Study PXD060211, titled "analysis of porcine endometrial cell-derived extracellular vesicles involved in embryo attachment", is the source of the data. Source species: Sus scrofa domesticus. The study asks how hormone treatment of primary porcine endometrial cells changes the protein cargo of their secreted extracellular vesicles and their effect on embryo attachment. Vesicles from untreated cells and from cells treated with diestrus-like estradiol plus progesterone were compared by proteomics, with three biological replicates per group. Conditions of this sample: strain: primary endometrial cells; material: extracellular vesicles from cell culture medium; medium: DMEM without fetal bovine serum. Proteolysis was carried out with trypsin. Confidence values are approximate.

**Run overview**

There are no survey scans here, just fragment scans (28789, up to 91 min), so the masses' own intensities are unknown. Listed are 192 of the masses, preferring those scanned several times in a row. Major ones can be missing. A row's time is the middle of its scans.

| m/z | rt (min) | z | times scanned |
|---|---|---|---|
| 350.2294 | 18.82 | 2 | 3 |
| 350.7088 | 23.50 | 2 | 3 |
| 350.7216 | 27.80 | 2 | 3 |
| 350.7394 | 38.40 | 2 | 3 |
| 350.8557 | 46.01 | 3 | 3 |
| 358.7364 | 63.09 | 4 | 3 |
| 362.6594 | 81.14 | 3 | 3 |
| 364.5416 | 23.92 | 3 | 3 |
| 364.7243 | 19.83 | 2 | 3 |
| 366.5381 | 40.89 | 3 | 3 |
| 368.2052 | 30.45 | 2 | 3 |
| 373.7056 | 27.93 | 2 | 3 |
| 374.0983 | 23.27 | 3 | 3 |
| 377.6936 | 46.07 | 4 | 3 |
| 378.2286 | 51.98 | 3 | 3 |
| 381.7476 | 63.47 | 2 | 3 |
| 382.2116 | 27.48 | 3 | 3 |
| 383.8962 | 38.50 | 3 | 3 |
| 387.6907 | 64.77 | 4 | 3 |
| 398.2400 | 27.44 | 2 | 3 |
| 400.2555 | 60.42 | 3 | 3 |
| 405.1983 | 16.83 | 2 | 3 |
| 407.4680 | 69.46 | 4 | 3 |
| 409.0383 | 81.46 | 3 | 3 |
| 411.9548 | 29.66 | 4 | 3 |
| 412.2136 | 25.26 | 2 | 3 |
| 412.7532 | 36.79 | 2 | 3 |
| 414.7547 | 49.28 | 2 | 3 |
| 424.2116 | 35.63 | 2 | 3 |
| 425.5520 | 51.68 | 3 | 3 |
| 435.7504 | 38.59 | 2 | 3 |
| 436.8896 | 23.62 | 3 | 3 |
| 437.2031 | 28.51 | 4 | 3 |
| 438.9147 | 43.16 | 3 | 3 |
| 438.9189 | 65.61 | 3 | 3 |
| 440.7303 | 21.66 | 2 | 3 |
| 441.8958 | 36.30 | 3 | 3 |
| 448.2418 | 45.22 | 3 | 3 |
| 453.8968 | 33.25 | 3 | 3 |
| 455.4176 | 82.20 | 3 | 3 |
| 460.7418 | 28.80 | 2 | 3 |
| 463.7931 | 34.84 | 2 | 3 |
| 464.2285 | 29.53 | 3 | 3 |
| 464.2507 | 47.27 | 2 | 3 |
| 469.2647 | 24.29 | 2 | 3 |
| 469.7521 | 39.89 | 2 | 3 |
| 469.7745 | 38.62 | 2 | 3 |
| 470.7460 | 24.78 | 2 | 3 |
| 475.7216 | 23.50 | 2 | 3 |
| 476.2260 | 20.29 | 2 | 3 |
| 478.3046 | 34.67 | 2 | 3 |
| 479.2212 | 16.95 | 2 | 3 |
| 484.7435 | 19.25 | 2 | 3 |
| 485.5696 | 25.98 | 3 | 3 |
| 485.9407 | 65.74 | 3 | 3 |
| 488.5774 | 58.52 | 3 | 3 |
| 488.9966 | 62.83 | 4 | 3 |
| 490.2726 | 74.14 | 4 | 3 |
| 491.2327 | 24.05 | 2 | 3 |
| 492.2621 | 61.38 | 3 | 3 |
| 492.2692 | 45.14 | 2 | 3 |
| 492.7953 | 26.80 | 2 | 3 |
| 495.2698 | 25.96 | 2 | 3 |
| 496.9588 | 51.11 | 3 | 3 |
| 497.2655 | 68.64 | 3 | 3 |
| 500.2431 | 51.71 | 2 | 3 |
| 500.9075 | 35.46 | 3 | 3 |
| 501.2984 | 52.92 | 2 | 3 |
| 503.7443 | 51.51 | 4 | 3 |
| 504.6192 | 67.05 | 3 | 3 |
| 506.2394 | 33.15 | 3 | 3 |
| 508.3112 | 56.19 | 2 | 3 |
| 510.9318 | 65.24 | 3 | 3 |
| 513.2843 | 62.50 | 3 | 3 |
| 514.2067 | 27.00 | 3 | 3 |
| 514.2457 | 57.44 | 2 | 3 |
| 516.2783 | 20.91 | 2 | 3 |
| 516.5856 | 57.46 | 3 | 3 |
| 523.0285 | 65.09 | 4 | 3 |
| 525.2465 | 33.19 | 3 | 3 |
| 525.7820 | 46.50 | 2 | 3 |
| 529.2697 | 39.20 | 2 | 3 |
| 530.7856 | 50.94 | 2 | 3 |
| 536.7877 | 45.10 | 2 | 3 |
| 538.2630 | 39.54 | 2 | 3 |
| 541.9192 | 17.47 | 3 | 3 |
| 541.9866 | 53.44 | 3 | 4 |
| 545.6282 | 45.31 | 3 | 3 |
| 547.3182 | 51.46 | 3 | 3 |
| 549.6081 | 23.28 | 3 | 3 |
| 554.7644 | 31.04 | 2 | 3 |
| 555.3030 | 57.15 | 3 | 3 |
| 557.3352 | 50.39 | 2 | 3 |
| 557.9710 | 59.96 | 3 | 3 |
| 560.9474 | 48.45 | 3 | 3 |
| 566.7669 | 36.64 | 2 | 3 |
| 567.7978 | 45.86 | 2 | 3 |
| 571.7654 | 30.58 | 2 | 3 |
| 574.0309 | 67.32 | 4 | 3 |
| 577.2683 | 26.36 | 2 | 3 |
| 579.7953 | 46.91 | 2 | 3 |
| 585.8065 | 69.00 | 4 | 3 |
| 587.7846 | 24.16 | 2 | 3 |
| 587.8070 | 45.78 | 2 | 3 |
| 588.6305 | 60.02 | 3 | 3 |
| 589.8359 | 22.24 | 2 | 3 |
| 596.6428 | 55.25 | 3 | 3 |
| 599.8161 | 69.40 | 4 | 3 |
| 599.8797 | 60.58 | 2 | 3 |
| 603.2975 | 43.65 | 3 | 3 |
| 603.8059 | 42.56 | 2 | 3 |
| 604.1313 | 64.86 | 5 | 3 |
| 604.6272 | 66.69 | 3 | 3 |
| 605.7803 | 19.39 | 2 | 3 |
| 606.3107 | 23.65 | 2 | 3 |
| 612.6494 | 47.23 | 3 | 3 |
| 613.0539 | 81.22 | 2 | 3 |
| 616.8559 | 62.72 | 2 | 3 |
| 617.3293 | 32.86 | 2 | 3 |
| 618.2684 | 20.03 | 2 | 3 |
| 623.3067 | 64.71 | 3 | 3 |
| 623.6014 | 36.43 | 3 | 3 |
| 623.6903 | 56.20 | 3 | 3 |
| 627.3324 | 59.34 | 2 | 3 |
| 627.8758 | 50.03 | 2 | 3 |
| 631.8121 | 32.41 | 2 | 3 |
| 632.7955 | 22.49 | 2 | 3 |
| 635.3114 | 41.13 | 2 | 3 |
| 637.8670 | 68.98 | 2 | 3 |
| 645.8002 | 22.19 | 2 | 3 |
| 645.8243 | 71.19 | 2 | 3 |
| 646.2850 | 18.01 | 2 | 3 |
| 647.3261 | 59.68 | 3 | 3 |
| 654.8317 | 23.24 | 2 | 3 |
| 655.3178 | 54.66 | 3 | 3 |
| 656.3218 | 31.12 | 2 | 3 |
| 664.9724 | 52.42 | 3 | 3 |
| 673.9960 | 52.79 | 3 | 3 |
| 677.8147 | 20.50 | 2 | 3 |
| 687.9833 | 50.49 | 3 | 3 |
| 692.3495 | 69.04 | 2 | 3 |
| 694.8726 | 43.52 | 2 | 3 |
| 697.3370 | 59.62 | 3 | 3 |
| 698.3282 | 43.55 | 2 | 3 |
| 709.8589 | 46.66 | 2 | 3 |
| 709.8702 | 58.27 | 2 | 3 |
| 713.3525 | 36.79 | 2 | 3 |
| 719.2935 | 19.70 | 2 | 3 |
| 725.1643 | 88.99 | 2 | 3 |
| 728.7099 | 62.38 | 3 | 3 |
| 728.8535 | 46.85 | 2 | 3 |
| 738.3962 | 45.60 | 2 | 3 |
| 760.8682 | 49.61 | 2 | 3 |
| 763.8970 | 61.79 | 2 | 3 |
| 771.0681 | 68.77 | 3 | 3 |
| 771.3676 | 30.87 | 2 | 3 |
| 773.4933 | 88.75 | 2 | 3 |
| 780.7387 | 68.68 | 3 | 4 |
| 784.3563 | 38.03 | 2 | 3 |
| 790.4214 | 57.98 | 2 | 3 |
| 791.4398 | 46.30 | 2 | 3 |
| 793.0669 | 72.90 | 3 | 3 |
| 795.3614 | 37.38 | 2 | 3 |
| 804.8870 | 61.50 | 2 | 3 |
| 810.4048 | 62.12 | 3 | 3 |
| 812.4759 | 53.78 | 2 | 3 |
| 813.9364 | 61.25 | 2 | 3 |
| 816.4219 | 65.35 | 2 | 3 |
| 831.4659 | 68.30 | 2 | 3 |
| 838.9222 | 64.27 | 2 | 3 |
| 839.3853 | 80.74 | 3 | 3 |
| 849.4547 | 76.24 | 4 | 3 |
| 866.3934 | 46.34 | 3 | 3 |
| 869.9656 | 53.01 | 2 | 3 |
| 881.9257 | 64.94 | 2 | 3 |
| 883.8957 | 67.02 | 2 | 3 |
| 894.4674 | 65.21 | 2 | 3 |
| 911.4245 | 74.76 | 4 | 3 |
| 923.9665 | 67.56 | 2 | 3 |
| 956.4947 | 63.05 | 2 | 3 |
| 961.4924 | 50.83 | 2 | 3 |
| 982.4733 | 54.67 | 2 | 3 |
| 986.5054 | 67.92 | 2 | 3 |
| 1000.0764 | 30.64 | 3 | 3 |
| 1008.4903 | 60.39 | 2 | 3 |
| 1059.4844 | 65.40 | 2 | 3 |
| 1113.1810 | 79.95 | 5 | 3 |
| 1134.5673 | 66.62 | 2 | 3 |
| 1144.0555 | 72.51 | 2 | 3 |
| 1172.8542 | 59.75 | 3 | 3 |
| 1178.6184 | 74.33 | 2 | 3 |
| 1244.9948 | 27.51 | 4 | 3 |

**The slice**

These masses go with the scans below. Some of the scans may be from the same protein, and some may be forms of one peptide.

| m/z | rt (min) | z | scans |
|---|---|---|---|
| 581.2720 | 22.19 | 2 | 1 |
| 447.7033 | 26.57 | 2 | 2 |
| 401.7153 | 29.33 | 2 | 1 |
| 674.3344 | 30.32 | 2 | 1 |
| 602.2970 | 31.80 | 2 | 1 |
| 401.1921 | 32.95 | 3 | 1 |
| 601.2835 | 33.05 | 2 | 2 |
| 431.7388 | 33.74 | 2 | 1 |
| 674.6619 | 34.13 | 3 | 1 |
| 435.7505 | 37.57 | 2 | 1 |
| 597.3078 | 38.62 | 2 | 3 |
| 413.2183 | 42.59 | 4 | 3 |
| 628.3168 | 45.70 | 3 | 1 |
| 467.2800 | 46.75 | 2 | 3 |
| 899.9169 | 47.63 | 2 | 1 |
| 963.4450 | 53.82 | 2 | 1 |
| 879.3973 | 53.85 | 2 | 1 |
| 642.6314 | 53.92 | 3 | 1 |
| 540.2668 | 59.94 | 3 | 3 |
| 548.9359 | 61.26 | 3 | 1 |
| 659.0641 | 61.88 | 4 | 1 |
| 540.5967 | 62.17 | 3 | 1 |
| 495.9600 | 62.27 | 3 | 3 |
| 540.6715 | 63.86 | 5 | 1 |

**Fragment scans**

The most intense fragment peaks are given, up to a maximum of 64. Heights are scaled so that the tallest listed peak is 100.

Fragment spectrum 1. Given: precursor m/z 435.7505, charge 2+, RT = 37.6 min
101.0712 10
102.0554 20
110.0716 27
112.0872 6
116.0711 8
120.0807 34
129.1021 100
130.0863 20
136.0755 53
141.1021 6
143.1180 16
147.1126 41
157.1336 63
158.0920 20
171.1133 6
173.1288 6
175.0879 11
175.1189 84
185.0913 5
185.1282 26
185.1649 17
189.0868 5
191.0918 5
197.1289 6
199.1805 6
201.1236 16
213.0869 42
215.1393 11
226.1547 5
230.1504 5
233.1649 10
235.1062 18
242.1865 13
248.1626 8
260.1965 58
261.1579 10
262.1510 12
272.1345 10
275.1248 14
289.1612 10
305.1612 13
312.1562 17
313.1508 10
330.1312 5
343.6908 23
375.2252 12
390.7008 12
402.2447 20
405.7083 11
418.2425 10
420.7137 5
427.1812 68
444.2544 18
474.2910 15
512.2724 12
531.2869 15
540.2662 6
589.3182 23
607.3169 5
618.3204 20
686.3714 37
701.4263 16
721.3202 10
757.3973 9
Matched peaks:
  129.1021 y1-H2O
  130.0863 y1-NH3
  147.1126 y1
  157.1336 a2
  185.1282 b2
  242.1865 y2-H2O
  260.1965 y2
  312.1562 int PDV
  330.1312 int DVD
  343.6908 y6^2
  375.2252 y3
  427.1812 int PDVD
  474.2910 y4
  540.2662 int PDVDL
  589.3182 y5
  686.3714 y6
Match: IAPDVDLK
Confidence: very strong
Protein: a variant or close relative of Aminoacylase-1 (ACY1, P37111)

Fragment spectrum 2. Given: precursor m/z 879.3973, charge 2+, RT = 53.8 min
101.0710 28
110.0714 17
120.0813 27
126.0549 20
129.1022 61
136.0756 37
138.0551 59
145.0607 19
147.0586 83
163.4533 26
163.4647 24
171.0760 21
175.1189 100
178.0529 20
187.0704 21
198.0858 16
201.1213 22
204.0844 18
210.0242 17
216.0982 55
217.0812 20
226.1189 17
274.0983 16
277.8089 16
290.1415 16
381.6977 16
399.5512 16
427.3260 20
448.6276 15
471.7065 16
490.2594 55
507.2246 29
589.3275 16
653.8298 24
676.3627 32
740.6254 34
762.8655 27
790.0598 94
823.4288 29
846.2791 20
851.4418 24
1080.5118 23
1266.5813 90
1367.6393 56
Matched peaks:
  101.0710 imm(Q)
  120.0813 imm(F)
  145.0607 b2
  175.1189 y1
  198.0858 b3-H2O
  216.0982 b3
  290.1415 y2
  490.2594 y4
  589.3275 y5
  676.3627 y6
  823.4288 y7
  1080.5118 y9
  1266.5813 y11
  1367.6393 y12
Match: SGAC[+71.0371]TGEEQFSVSLDR picked at isotope +1
Confidence: strong
Protein: Complement factor I (A0A4X1UZG4)

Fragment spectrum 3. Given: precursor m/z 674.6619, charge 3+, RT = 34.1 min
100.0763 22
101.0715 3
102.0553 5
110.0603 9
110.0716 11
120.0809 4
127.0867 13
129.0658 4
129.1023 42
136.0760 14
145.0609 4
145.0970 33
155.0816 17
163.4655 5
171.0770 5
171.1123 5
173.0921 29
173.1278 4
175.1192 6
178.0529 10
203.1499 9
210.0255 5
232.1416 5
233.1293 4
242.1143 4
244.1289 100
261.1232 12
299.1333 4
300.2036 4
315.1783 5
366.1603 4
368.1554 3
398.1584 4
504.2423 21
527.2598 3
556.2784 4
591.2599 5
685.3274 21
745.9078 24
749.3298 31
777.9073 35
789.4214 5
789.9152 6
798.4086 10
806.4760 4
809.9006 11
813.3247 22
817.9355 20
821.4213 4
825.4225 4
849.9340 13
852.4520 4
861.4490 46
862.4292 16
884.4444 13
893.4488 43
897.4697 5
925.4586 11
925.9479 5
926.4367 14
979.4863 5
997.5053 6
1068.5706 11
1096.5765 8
Matched peaks:
  102.0553 imm(E)
  145.0970 a2
  155.0816 b2-H2O
  173.0921 b2
  175.1192 y1
  232.1416 y2
  242.1143 b3-H2O
  299.1333 b4-H2O
  398.1584 y7-H2O^2
  504.2423 y9-H2O^2
  809.9006 y15^2
  813.3247 y7
  825.4225 b9
  925.4586 y18^2
  997.5053 b11
  1096.5765 b12
Match: ATSGSPARPATVLGTM(diox)EMGR
Confidence: very weak
Runners-up: ATSGSPARPATVLGTMEM(diox)GR - very weak
Protein: Aldo-keto reductase family 7 member A2 (AKR7A2, A0A4X1W617), if the peptide is right

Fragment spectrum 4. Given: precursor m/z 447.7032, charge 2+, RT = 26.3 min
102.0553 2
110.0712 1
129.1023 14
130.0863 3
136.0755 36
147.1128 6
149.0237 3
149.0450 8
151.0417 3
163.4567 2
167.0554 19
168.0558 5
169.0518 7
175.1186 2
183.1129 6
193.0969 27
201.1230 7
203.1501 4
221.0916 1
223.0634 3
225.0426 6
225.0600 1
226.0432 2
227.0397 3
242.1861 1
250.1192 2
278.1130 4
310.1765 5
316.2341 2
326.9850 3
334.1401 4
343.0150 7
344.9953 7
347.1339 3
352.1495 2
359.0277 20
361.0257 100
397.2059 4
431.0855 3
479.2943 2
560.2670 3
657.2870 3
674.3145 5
Matched peaks:
  129.1023 y1-H2O
  130.0863 y1-NH3
  136.0755 imm(Y)
  147.1128 y1
  193.0969 a2
  221.0916 b2
  310.1765 y2
  397.2059 y3
  560.2670 y4
  657.2870 y5-NH3
  674.3145 y5
Match: GYNYSYK
Confidence: very strong
Protein: Ficolin-2 (FCN2, Q29041)

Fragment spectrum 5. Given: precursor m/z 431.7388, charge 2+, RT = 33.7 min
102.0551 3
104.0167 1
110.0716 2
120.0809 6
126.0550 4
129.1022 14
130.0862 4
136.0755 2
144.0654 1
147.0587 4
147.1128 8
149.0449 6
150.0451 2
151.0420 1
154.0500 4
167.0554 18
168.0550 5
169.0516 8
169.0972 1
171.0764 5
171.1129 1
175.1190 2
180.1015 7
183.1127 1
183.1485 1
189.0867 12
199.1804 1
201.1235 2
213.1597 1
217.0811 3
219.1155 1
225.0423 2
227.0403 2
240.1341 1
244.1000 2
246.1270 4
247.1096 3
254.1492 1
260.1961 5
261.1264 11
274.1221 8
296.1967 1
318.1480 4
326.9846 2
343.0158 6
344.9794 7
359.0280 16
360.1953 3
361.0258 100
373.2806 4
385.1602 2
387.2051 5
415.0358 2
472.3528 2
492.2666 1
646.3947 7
Matched peaks:
  102.0551 imm(E)
  129.1022 y1-H2O
  130.0862 y1-NH3
  147.1128 y1
  189.0867 a2
  217.0811 b2
  260.1961 y2
  373.2806 y3
  472.3528 y4
  646.3947 y5
Match: SEC[+71.0371]VLLK
Confidence: strong
Protein: Complement factor I (A0A4X1UZG4)

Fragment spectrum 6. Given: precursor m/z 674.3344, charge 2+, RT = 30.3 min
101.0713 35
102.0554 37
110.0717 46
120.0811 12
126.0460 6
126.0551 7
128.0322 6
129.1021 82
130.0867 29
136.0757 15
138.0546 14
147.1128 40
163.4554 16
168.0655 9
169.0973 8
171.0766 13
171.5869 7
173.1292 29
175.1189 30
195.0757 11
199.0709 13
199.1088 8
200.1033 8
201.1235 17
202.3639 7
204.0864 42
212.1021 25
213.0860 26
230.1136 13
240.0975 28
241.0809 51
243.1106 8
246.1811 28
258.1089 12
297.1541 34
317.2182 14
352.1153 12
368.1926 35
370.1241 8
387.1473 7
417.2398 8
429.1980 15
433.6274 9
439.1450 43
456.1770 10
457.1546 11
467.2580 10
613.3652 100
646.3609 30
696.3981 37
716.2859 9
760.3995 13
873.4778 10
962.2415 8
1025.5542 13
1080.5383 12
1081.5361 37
Matched peaks:
  101.0713 a1
  102.0554 imm(E)
  129.1021 y1-H2O
  130.0867 y1-NH3
  147.1128 y1
  230.1136 a2
  240.0975 b2-H2O
  241.0809 b2-NH3
  246.1811 y2
  258.1089 b2
  297.1541 int PAQ
  317.2182 y3
  368.1926 int PAQA
  370.1241 b3-NH3
  387.1473 b3
  456.1770 b4-H2O
  457.1546 b4-NH3
  467.2580 int PAQAV
  613.3652 y6
  696.3981 y7-CH4SO
  716.2859 b6-H2O
  760.3995 y7
  873.4778 y8
  1025.5542 y10-CH4SO
Match: QEESLM(ox)PAQAVK picked at isotope +1
Confidence: very strong
Protein: EH domain-containing protein 1 (A0A480TRJ0)

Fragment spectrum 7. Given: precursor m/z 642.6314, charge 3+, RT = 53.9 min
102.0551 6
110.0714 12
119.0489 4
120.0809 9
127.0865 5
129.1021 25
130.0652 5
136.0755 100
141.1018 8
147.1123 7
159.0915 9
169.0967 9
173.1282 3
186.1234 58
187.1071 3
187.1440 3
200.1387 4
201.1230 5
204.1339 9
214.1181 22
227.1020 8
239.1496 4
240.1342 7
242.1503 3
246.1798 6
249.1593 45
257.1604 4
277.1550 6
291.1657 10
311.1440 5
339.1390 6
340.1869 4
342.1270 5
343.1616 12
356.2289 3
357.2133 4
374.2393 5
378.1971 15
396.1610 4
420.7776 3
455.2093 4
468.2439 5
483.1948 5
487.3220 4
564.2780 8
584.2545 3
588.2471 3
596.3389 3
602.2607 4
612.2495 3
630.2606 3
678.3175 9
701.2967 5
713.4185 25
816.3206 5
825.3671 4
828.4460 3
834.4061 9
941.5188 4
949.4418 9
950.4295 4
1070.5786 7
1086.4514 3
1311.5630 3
Matched peaks:
  110.0714 imm(H)
  120.0809 imm(F)
  129.1021 y1-H2O
  136.0755 imm(Y)
  147.1123 y1
  159.0915 imm(W)
  186.1234 y2-H2O
  187.1071 y2-NH3
  204.1339 y2
  214.1181 int VN
  249.1593 a2
  277.1550 b2
  291.1657 y3
  339.1390 int GGSH
  343.1616 int AN(deam)GV
  378.1971 y4
  564.2780 y5
  678.3175 y6
  825.3671 y17^2
  834.4061 y8
  949.4418 y9
Match: YLGGSHGSFAN(deam)GVNWSSGK
Confidence: very strong
Protein: Ficolin-2 (FCN2, Q29041)

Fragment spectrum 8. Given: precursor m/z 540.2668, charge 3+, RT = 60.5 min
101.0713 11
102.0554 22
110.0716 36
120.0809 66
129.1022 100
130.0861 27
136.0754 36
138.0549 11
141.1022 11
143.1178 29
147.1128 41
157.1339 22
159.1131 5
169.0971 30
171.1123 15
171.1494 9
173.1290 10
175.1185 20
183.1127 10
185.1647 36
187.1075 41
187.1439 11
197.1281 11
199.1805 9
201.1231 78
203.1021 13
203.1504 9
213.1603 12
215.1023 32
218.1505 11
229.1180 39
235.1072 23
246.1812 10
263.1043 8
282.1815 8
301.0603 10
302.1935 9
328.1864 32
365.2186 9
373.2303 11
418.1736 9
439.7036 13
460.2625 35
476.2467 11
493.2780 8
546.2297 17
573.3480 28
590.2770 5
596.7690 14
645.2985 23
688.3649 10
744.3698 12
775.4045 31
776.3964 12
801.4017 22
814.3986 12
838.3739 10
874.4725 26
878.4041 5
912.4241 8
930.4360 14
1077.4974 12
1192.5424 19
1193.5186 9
Matched peaks:
  101.0713 imm(Q)
  102.0554 imm(E)
  110.0716 imm(H)
  120.0809 imm(F)
  129.1022 y1-H2O
  130.0861 y1-NH3
  147.1128 y1
  183.1127 y3^2
  187.1075 a2
  201.1231 y2-NH3
  215.1023 b2
  218.1505 y2
  328.1864 b3
  365.2186 y3
  476.2467 y4-NH3
  493.2780 y4
  596.7690 y10^2
  744.3698 y6
  801.4017 y7
  912.4241 y8-H2O
  930.4360 y8
  1077.4974 y9
  1192.5424 y10
Match: VDLVDFEGNHQFAK
Confidence: very strong
Protein: Ficolin-2 (FCN2, Q29041) (or a close relative)

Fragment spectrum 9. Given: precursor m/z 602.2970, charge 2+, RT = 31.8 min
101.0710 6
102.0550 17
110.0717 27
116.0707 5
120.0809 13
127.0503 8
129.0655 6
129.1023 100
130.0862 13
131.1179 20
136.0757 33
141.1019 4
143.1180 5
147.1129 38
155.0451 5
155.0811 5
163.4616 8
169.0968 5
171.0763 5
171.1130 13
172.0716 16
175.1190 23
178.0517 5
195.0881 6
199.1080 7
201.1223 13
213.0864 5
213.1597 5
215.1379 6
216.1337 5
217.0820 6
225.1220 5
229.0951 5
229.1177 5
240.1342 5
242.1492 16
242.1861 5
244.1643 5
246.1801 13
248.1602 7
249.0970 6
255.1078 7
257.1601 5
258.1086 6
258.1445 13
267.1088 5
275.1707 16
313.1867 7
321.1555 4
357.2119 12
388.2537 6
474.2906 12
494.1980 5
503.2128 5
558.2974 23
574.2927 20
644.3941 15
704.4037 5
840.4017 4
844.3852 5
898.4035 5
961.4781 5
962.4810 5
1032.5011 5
Matched peaks:
  102.0550 imm(E)
  129.1023 y1-H2O
  130.0862 y1-NH3
  147.1129 y1
  155.0451 b2-NH3
  172.0716 b2
  229.0951 b3
  246.1801 y2
  357.2119 y3-H2O
  474.2906 y4
  644.3941 y6
  1032.5011 y10
Match: GNGDSEGIVEVK
Confidence: very strong
Protein: Complement factor I (A0A4X1UZG4)

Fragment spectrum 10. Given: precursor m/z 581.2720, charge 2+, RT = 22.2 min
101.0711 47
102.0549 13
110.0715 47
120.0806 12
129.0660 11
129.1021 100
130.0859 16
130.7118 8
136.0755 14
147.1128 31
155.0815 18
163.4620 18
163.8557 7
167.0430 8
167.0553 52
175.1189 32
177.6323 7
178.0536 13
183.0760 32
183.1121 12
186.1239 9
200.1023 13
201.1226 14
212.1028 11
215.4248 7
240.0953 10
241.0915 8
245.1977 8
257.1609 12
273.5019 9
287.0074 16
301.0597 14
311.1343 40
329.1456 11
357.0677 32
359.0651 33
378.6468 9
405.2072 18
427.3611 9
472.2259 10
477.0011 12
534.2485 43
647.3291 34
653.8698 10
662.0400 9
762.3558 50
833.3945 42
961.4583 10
Matched peaks:
  101.0711 imm(Q)
  102.0549 a1
  175.1189 y1
  183.0760 b2-H2O
  311.1343 b3-H2O
  329.1456 b3
  405.2072 y3
  472.2259 y8-H2O^2
  534.2485 y4
  647.3291 y5
  762.3558 y6
  833.3945 y7
  961.4583 y8
Match: EAQADIETER
Confidence: very strong
Protein: 1-phosphatidylinositol 4,5-bisphosphate phosphodiesterase (A0A480W191)

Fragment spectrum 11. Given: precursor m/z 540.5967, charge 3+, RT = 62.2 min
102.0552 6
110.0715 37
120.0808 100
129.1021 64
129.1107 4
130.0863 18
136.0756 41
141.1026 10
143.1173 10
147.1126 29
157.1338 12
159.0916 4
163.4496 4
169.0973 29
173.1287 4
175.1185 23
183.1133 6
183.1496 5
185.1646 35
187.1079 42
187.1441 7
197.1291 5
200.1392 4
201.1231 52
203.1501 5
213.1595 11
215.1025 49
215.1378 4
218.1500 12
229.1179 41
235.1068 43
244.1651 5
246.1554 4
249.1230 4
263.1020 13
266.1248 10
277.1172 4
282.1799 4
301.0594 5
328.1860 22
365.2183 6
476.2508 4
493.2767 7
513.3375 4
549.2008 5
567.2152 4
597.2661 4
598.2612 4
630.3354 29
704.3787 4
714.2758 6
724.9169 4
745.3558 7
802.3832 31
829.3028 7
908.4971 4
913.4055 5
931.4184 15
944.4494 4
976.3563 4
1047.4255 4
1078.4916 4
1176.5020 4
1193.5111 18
Relative to scan 8, this peptide measures about 0.99 Da heavier. Recurring here: scan 8's b2, b3, y1, y2, y3, y3^2 and y4. Moved by the same mass: that scan's y6 to 745.3558, y7 to 802.3832, y8 to 931.4184, y9 to 1078.4916, y10 to 1193.5111.
Matched peaks:
  102.0552 imm(E)
  110.0715 imm(H)
  120.0808 imm(F)
  129.1021 y1-H2O
  130.0863 y1-NH3
  147.1126 y1
  183.1133 y3^2
  185.1646 int LV-CO
  187.1079 a2
  200.1392 y2-H2O
  201.1231 y2-NH3
  213.1595 int LV
  215.1025 b2
  218.1500 y2
  229.1179 int DL
  235.1068 int DF-CO
  249.1230 int FE-CO
  263.1020 int DF
  266.1248 int HQ
  277.1172 int FE
  328.1860 b3
  365.2183 y3
  476.2508 y4-NH3
  493.2767 y4
  597.2661 y10^2
  630.3354 y5
  745.3558 y6
  802.3832 y7
  931.4184 y8
  1078.4916 y9
  1176.5020 y10-NH3
  1193.5111 y10
Match: VDLVDFEGN(deam)HQFAK
Confidence: very strong
Protein: Ficolin-2 (FCN2, Q29041) (or a close relative)

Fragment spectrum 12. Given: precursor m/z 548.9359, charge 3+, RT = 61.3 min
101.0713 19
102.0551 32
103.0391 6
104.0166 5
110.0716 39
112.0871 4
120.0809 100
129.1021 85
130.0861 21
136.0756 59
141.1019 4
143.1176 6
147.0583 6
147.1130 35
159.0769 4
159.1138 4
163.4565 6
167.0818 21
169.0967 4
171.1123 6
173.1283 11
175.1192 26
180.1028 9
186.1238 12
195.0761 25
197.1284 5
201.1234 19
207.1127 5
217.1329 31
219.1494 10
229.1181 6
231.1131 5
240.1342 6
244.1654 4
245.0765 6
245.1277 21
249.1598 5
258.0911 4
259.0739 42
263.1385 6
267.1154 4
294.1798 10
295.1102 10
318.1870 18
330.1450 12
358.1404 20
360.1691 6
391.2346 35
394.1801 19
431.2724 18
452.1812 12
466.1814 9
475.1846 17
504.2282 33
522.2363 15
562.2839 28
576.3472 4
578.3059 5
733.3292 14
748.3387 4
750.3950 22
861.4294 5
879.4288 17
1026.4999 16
Matched peaks:
  101.0713 a1
  102.0551 imm(E)
  120.0809 imm(F)
  129.1021 y1-H2O
  130.0861 y1-NH3
  147.1130 y1
  258.0911 b2-H2O
  259.0739 b2-NH3
  294.1798 y2
  358.1404 b3-NH3
  360.1691 int C[+71.0371]GK
  391.2346 y3
  394.1801 int M[+15.9949]VF
  504.2282 b4-H2O
  522.2363 b4
  562.2839 y9^2
  576.3472 y5
  733.3292 int PFEC[+71.0371]GK
  748.3387 b6-H2O
  750.3950 y6
  861.4294 y7-H2O
  879.4288 y7
  1026.4999 y8
Match: QM[+15.9949]VFPFEC[+71.0371]GKPFK
Confidence: strong
Protein: Galectin (A0A8D1CPB2)

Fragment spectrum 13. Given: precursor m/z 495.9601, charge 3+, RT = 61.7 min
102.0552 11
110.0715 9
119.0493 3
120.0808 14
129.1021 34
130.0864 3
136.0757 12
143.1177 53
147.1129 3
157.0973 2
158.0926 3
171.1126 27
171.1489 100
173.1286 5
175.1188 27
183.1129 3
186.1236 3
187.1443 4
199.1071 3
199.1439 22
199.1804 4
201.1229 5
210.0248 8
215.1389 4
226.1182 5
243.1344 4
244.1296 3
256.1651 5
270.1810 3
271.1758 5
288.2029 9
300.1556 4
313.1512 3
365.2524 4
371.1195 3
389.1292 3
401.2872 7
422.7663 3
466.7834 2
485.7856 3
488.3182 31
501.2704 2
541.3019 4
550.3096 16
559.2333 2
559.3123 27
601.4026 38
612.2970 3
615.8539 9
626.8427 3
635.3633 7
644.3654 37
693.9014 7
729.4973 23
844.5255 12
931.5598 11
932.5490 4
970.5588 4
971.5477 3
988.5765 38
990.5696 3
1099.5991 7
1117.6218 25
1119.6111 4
Matched peaks:
  102.0552 imm(E)
  129.1021 int VG-CO
  143.1177 int GL-CO
  157.0973 int VG
  158.0926 y1-NH3
  171.1126 int GL
  171.1489 a2
  173.1286 int LS-CO
  175.1188 y1
  183.1129 int LS-H2O
  199.1439 b2
  201.1229 int LS
  215.1389 int LE-CO
  243.1344 int LE
  244.1296 int DK
  256.1651 b3
  270.1810 int VGL
  271.1758 y2-NH3
  288.2029 y2
  300.1556 int GLE
  365.2524 y6^2
  389.1292 int EGSD
  401.2872 y3
  422.7663 y7^2
  485.7856 y9-H2O^2
  488.3182 y4
  550.3096 y10-H2O^2
  559.3123 y10^2
  601.4026 y5
  615.8539 y11^2
  635.3633 y12-H2O^2
  644.3654 y12^2
  693.9014 y13^2
  729.4973 y6
  844.5255 y7
  931.5598 y8
  970.5588 y9-H2O
  971.5477 y9-NH3
  988.5765 y9
  1117.6218 y10
Match: VVGLEGSDKLSILR
Confidence: very strong
Protein: Ficolin-2 (FCN2, Q29041) (or a close relative)

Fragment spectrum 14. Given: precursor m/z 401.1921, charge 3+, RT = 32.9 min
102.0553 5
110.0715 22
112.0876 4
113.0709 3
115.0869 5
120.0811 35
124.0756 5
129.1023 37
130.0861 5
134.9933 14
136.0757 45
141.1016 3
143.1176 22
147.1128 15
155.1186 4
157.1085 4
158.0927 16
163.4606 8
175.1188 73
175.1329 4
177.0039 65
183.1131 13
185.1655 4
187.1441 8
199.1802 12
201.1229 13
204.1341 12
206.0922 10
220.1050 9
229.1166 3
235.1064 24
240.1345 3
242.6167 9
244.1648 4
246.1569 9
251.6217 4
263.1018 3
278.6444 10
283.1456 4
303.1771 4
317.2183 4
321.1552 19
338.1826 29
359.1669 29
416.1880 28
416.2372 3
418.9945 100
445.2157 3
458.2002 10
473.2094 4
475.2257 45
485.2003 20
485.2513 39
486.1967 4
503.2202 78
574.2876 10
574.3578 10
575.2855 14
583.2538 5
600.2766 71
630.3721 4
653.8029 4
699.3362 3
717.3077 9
Matched peaks:
  112.0876 imm(R-NH3)
  120.0811 imm(F)
  136.0757 imm(Y)
  157.1085 y1-H2O
  158.0927 y1-NH3
  175.1188 y1
  235.1064 int DF-CO
  263.1018 int DF
  321.1552 y2-NH3
  338.1826 y2
  359.1669 b3
  416.1880 b4
  475.2257 a5
  485.2513 y3
  486.1967 b5-NH3
  503.2202 b5
  583.2538 y4-NH3
  600.2766 y4
Match: RSDGSVDFYR
Confidence: very strong
Protein: Ficolin-2 (FCN2, Q29041) (or a close relative)

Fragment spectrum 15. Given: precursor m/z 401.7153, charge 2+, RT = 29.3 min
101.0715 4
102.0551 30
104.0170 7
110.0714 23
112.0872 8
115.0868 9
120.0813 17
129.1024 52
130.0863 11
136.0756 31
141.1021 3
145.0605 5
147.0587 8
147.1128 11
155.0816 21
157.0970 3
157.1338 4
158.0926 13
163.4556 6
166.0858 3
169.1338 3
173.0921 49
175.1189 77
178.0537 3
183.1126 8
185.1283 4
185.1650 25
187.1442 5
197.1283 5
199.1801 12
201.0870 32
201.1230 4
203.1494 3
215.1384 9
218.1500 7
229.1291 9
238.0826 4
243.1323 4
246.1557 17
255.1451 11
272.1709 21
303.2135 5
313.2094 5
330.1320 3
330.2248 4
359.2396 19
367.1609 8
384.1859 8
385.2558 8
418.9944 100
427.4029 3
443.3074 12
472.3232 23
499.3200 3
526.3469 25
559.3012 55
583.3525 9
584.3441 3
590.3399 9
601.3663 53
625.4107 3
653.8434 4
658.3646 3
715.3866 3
Matched peaks:
  112.0872 imm(R-NH3)
  145.0605 b2
  158.0926 y1-NH3
  175.1189 y1
  255.1451 y2-NH3
  272.1709 y2
  385.2558 y3
  559.3012 y4
  658.3646 y5
  715.3866 y6
Match: SGVC[+71.0371]IPR
Confidence: strong
Protein: Complement factor I (A0A4X1UZG4)

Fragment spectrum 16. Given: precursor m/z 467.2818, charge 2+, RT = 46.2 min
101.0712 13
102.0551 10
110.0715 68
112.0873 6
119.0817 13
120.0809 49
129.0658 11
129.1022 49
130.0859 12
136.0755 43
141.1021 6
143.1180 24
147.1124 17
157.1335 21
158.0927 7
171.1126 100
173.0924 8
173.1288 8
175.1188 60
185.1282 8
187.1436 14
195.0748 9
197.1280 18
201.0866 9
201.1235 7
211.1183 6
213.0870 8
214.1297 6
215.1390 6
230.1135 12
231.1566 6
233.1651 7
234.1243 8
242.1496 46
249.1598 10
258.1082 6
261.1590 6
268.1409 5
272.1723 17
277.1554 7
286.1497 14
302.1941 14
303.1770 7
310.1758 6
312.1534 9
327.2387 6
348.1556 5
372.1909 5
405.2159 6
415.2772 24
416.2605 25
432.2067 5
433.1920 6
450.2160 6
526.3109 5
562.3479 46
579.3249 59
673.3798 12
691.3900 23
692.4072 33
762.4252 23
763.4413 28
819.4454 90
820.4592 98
Matched peaks:
  101.0712 imm(Q)
  112.0873 imm(R-NH3)
  129.0658 int GA
  136.0755 imm(Y)
  143.1180 a2
  157.1335 int AL-CO
  158.0927 y1-NH3
  171.1126 b2
  175.1188 y1
  185.1282 int AL
  242.1496 b3
  249.1598 int LY-CO
  277.1554 int LY
  286.1497 y2-NH3
  303.1770 y2
  416.2605 y3
  579.3249 y4
  692.4072 y5
  763.4413 y6
  820.4592 y7
Match: LGALYIQR
Confidence: very strong
Protein: Complement factor I (A0A4X1UZG4)

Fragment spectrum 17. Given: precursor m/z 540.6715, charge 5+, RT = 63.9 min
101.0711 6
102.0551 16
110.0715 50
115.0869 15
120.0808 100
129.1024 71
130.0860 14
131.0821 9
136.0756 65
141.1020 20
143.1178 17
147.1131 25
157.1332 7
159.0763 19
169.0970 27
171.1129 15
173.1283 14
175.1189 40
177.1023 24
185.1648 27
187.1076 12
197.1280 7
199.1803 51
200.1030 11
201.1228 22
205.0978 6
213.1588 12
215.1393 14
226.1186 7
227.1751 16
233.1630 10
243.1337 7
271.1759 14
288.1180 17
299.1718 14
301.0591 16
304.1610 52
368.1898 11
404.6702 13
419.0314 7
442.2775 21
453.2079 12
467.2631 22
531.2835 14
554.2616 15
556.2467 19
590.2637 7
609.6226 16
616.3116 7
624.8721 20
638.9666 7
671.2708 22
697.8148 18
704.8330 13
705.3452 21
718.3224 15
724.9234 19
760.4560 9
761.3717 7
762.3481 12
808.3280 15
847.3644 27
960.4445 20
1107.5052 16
Matched peaks:
  102.0551 imm(E)
  110.0715 imm(H)
  115.0869 a2
  120.0808 imm(F)
  175.1189 y1
  200.1030 b3
  271.1759 a4
  299.1718 b4
  304.1610 y2
  404.6702 y6^2
  467.2631 b6
  556.2467 y4
  609.6226 y15^3
  671.2708 y5
  808.3280 y6
Match: AAGVPALGFSPM(ox)NHTPVLLHDHDER picked at isotope +2
Confidence: moderate
Protein: Aminoacylase-1 (ACY1, P37111), if the peptide is right

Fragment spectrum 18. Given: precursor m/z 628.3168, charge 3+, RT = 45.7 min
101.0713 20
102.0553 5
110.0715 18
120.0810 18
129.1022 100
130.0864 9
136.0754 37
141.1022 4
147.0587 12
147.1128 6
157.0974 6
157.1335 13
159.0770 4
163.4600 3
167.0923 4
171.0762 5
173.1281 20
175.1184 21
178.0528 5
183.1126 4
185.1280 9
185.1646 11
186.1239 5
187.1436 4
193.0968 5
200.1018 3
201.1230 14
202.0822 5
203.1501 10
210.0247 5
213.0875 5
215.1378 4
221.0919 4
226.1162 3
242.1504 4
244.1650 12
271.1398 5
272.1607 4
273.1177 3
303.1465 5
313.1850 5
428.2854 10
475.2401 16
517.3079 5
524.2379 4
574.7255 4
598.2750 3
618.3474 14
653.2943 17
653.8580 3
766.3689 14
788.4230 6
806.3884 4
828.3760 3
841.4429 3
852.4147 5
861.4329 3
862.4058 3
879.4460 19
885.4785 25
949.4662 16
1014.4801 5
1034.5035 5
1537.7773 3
Matched peaks:
  101.0713 imm(Q)
  136.0754 imm(Y)
  157.1335 a2
  175.1184 y1
  185.1280 b2
  271.1398 int QAA
  313.1850 b3
  475.2401 y9^2
  517.3079 y5
  618.3474 y6
  788.4230 y8-CH4SO
  852.4147 y8
  885.4785 y9-CH4SO
  949.4662 y9
  1014.4801 b11-NH3
Match: ALQAAYGTSAPSM(ox)TSAALR
Confidence: strong
Protein: Aldo-keto reductase family 7 member A2 (AKR7A2, A0A4X1W617)

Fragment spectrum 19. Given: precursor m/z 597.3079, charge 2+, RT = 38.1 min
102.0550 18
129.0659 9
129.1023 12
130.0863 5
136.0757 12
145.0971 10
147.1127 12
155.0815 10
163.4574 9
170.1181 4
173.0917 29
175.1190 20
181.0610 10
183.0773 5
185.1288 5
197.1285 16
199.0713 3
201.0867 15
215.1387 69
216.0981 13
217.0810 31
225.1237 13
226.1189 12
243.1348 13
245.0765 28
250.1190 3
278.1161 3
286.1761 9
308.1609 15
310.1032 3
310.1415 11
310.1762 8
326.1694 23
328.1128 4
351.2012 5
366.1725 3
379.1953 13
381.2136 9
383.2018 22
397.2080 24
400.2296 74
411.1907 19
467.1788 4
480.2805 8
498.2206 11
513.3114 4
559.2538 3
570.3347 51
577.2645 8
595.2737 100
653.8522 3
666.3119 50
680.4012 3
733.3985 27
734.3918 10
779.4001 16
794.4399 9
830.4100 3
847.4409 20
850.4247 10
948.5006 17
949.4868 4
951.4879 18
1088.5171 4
Matched peaks: nothing assigned
Match: not identified

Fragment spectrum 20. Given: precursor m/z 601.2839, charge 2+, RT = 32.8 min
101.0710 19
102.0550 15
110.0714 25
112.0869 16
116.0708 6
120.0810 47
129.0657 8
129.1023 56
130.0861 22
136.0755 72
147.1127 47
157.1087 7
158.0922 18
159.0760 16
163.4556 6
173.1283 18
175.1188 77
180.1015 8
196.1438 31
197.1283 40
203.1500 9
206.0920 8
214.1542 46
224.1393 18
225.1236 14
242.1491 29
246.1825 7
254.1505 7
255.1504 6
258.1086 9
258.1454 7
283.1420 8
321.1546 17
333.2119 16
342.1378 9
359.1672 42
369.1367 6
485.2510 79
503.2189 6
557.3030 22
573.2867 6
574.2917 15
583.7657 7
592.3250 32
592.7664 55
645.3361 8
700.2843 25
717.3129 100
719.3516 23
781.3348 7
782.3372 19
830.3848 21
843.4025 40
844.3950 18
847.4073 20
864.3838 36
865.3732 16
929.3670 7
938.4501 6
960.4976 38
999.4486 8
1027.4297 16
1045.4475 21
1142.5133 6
Same neutral mass as scan 14, at another charge and at about the same time. Recurring here: scan 14's b3, b5, y1 and y3.
Matched peaks:
  112.0869 imm(R-NH3)
  120.0810 imm(F)
  136.0755 imm(Y)
  157.1087 y1-H2O
  158.0922 y1-NH3
  175.1188 y1
  321.1546 y2-NH3
  342.1378 b3-NH3
  359.1672 b3
  485.2510 y3
  503.2189 b5
  592.7664 precursor-NH3^2
  700.2843 b7-NH3
  717.3129 b7
  843.4025 y7
  864.3838 b8
  999.4486 a9
  1027.4297 b9
  1045.4475 y9
Match: RSDGSVDFYR
Confidence: very strong
Protein: Ficolin-2 (FCN2, Q29041) (or a close relative)

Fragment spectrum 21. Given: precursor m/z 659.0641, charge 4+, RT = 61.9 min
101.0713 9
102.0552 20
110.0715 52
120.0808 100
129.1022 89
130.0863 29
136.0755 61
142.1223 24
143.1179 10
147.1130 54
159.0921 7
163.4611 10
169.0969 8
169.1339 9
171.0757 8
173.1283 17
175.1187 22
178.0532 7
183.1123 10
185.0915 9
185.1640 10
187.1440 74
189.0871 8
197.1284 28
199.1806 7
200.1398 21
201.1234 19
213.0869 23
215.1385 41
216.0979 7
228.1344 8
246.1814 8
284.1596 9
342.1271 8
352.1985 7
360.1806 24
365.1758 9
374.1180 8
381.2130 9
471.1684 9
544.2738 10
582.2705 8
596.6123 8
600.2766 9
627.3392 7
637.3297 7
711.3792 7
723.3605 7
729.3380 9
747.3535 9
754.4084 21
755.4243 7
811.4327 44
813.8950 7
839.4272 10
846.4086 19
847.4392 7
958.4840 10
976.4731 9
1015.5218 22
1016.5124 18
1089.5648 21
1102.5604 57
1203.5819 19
Matched peaks:
  101.0713 imm(Q)
  102.0552 imm(E)
  110.0715 imm(H)
  120.0808 imm(F)
  129.1022 y1-H2O
  130.0863 y1-NH3
  147.1130 y1
  187.1440 a2
  197.1284 y3^2
  215.1385 b2
  246.1814 y2
  342.1271 int PDE
  352.1985 b3
  365.1758 b6-H2O^2
  374.1180 int DEE
  471.1684 int PDEE
  544.2738 y9-NH3^2
  582.2705 b5-H2O
  596.6123 y16^3
  600.2766 b5
  729.3380 b6-H2O
  747.3535 b6
  839.4272 y7
  846.4086 b7
Match: TIHM(ox)TFVPDEEVGGHQGM(ox)ELFVK
Confidence: strong
Protein: Aminoacylase-1 (ACY1, P37111)

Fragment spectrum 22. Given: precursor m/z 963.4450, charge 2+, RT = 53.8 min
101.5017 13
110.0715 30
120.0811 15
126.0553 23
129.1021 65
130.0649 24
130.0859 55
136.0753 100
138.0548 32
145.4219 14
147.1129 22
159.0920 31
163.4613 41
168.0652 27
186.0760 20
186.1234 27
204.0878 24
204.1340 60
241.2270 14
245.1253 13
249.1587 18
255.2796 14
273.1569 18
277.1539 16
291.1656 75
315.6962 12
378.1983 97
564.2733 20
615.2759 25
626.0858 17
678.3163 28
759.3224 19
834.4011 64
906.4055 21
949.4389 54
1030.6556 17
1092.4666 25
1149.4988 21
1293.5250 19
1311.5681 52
The same neutral mass as scan 7, in a different charge state and at about the same time. Shared peaks include scan 7's y1, y2, y3, y4, y5, y6, y8 and y9.
Matched peaks:
  110.0715 imm(H)
  120.0811 imm(F)
  129.1021 y1-H2O
  130.0859 y1-NH3
  136.0753 imm(Y)
  147.1129 y1
  159.0920 imm(W)
  186.1234 y2-H2O
  204.1340 y2
  249.1587 a2
  273.1569 y3-H2O
  277.1539 b2
  291.1656 y3
  378.1983 y4
  564.2733 y5
  678.3163 y6
  834.4011 y8
  906.4055 b9
  949.4389 y9
  1092.4666 b11
  1149.4988 b12
Match: YLGGSHGSFAN(deam)GVNWSSGK
Confidence: very strong
Protein: Ficolin-2 (FCN2, Q29041)

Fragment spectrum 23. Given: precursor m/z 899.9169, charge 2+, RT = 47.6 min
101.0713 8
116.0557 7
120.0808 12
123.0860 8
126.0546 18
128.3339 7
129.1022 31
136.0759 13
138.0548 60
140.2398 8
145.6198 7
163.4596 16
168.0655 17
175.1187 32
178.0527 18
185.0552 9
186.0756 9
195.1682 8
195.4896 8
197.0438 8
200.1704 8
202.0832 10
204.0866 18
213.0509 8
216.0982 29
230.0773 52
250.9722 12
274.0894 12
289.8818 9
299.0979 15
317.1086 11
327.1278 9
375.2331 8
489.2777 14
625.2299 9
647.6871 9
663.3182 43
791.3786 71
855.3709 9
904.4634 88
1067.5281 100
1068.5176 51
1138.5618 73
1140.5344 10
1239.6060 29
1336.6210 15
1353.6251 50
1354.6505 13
Matched peaks:
  101.0713 imm(Q)
  136.0759 imm(Y)
  175.1187 y1
  202.0832 a2
  213.0509 b2-NH3
  216.0982 int SQ
  230.0773 b2
  299.0979 b3-H2O
  317.1086 b3
  663.3182 y5
  791.3786 y6
  904.4634 y7
  1067.5281 y8
  1138.5618 y9
  1239.6060 y10
  1336.6210 y11-NH3
Match: DNSQNTAYLQM(ox)NNLR picked at isotope +1
Confidence: strong
Runners-up: DNSQN(deam)TAYLQM(ox)NNLR - very weak
Protein: IgG heavy chain (A0A480WYE0)

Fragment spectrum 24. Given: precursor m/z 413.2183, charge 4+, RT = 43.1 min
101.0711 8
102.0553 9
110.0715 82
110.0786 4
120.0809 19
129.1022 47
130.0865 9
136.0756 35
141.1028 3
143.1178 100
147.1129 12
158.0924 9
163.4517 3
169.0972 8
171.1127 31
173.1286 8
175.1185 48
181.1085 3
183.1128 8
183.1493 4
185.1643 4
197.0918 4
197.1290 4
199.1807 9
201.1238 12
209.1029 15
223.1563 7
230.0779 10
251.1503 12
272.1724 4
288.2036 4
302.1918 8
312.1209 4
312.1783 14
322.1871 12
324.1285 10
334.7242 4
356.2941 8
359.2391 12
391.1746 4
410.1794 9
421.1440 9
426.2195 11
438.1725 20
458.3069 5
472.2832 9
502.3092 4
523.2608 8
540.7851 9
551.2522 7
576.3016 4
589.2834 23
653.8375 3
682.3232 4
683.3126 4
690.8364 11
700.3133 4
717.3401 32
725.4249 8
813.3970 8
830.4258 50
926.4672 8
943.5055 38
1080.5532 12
Matched peaks:
  101.0711 imm(Q)
  110.0715 imm(H)
  136.0756 imm(Y)
  143.1178 a2
  158.0924 y1-NH3
  171.1127 b2
  175.1185 y1
  181.1085 int AH-CO
  209.1029 int AH
  223.1563 int HL-CO
  230.0779 int ND
  251.1503 int HL
  312.1783 y2
  322.1871 int AHL
  324.1285 int DAH
  426.2195 y3
  438.1725 int NDAH
  540.7851 y8^2
  576.3016 y9^2
  589.2834 y4
  682.3232 y11-NH3^2
  690.8364 y11^2
  700.3133 y5-NH3
  717.3401 y5
  813.3970 y6-NH3
  830.4258 y6
  926.4672 y7-NH3
  943.5055 y7
  1080.5532 y8
Match: VAVNDAHLLQYNHR
Confidence: very strong
Protein: Galectin (A0A8D1CPB2)

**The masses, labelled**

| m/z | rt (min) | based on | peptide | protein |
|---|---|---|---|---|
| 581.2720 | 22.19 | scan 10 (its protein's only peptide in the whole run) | EAQADIETER | 1-phosphatidylinositol 4,5-bisphosphate phosphodiesterase (A0A480W191) (rests on one peptide) |
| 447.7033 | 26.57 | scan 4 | GYNYSYK | FCN2 |
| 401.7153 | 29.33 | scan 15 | SGVC[+71.0371]IPR | Complement factor I (A0A4X1UZG4) |
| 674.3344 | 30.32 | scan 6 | QEESLM(ox)PAQAVK picked at isotope +1 | EH domain-containing protein 1 (A0A480TRJ0) |
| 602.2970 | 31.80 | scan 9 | GNGDSEGIVEVK | Complement factor I (A0A4X1UZG4) |
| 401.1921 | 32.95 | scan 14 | RSDGSVDFYR | FCN2 (or a close relative) |
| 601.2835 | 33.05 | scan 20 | RSDGSVDFYR | FCN2 (or a close relative) |
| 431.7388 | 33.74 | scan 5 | SEC[+71.0371]VLLK | Complement factor I (A0A4X1UZG4) |
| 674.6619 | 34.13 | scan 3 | ATSGSPARPATVLGTM(diox)EMGR (only a guess) | AKR7A2, if the peptide is right |
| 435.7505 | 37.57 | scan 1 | IAPDVDLK | a variant or close relative of ACY1 |
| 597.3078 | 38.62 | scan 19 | no label | - |
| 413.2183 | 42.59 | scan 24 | VAVNDAHLLQYNHR | Galectin (A0A8D1CPB2) |
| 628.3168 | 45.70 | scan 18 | ALQAAYGTSAPSM(ox)TSAALR | AKR7A2 |
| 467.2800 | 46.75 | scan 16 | LGALYIQR | Complement factor I (A0A4X1UZG4) |
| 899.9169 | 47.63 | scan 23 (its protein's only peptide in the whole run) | DNSQNTAYLQM(ox)NNLR picked at isotope +1 | IgG heavy chain (A0A480WYE0) (rests on one peptide) |
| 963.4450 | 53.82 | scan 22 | YLGGSHGSFAN(deam)GVNWSSGK | FCN2 |
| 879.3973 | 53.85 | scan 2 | SGAC[+71.0371]TGEEQFSVSLDR picked at isotope +1 | Complement factor I (A0A4X1UZG4) |
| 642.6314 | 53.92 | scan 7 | YLGGSHGSFAN(deam)GVNWSSGK | FCN2 |
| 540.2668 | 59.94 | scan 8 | VDLVDFEGNHQFAK | FCN2 (or a close relative) |
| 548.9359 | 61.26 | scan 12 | QM[+15.9949]VFPFEC[+71.0371]GKPFK | Galectin (A0A8D1CPB2) |
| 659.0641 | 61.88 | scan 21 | TIHM(ox)TFVPDEEVGGHQGM(ox)ELFVK | ACY1 |
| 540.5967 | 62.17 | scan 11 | VDLVDFEGN(deam)HQFAK | FCN2 (or a close relative) |
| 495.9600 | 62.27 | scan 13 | VVGLEGSDKLSILR | FCN2 (or a close relative) |
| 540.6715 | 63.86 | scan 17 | AAGVPALGFSPM(ox)NHTPVLLHDHDER picked at isotope +2 (uncertain) | ACY1, if the peptide is right |

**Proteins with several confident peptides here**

- Scans 1 and 21: 2 peptides of Aminoacylase-1 (ACY1, P37111) or of its close relatives. Scan 17 may belong here too.
- Scans 2, 5, 9, 15 and 16: 5 peptides of Complement factor I (A0A4X1UZG4). These scans cover residues 185-212, 243-250, 347-353 and 521-527 of its 662 residues.
- Scans 4, 7, 8, 11, 13, 14, 20 and 22: 5 peptides of Ficolin-2 (FCN2, Q29041). These scans cover residues 35-48, 158-167, 203-216 and 289-314 of its 323 residues. 3 of the peptides could also come from a close relative.
- Scans 12 and 24: 2 peptides of Galectin (A0A8D1CPB2). These scans cover residues 225-237 and 249-262 of its 288 residues.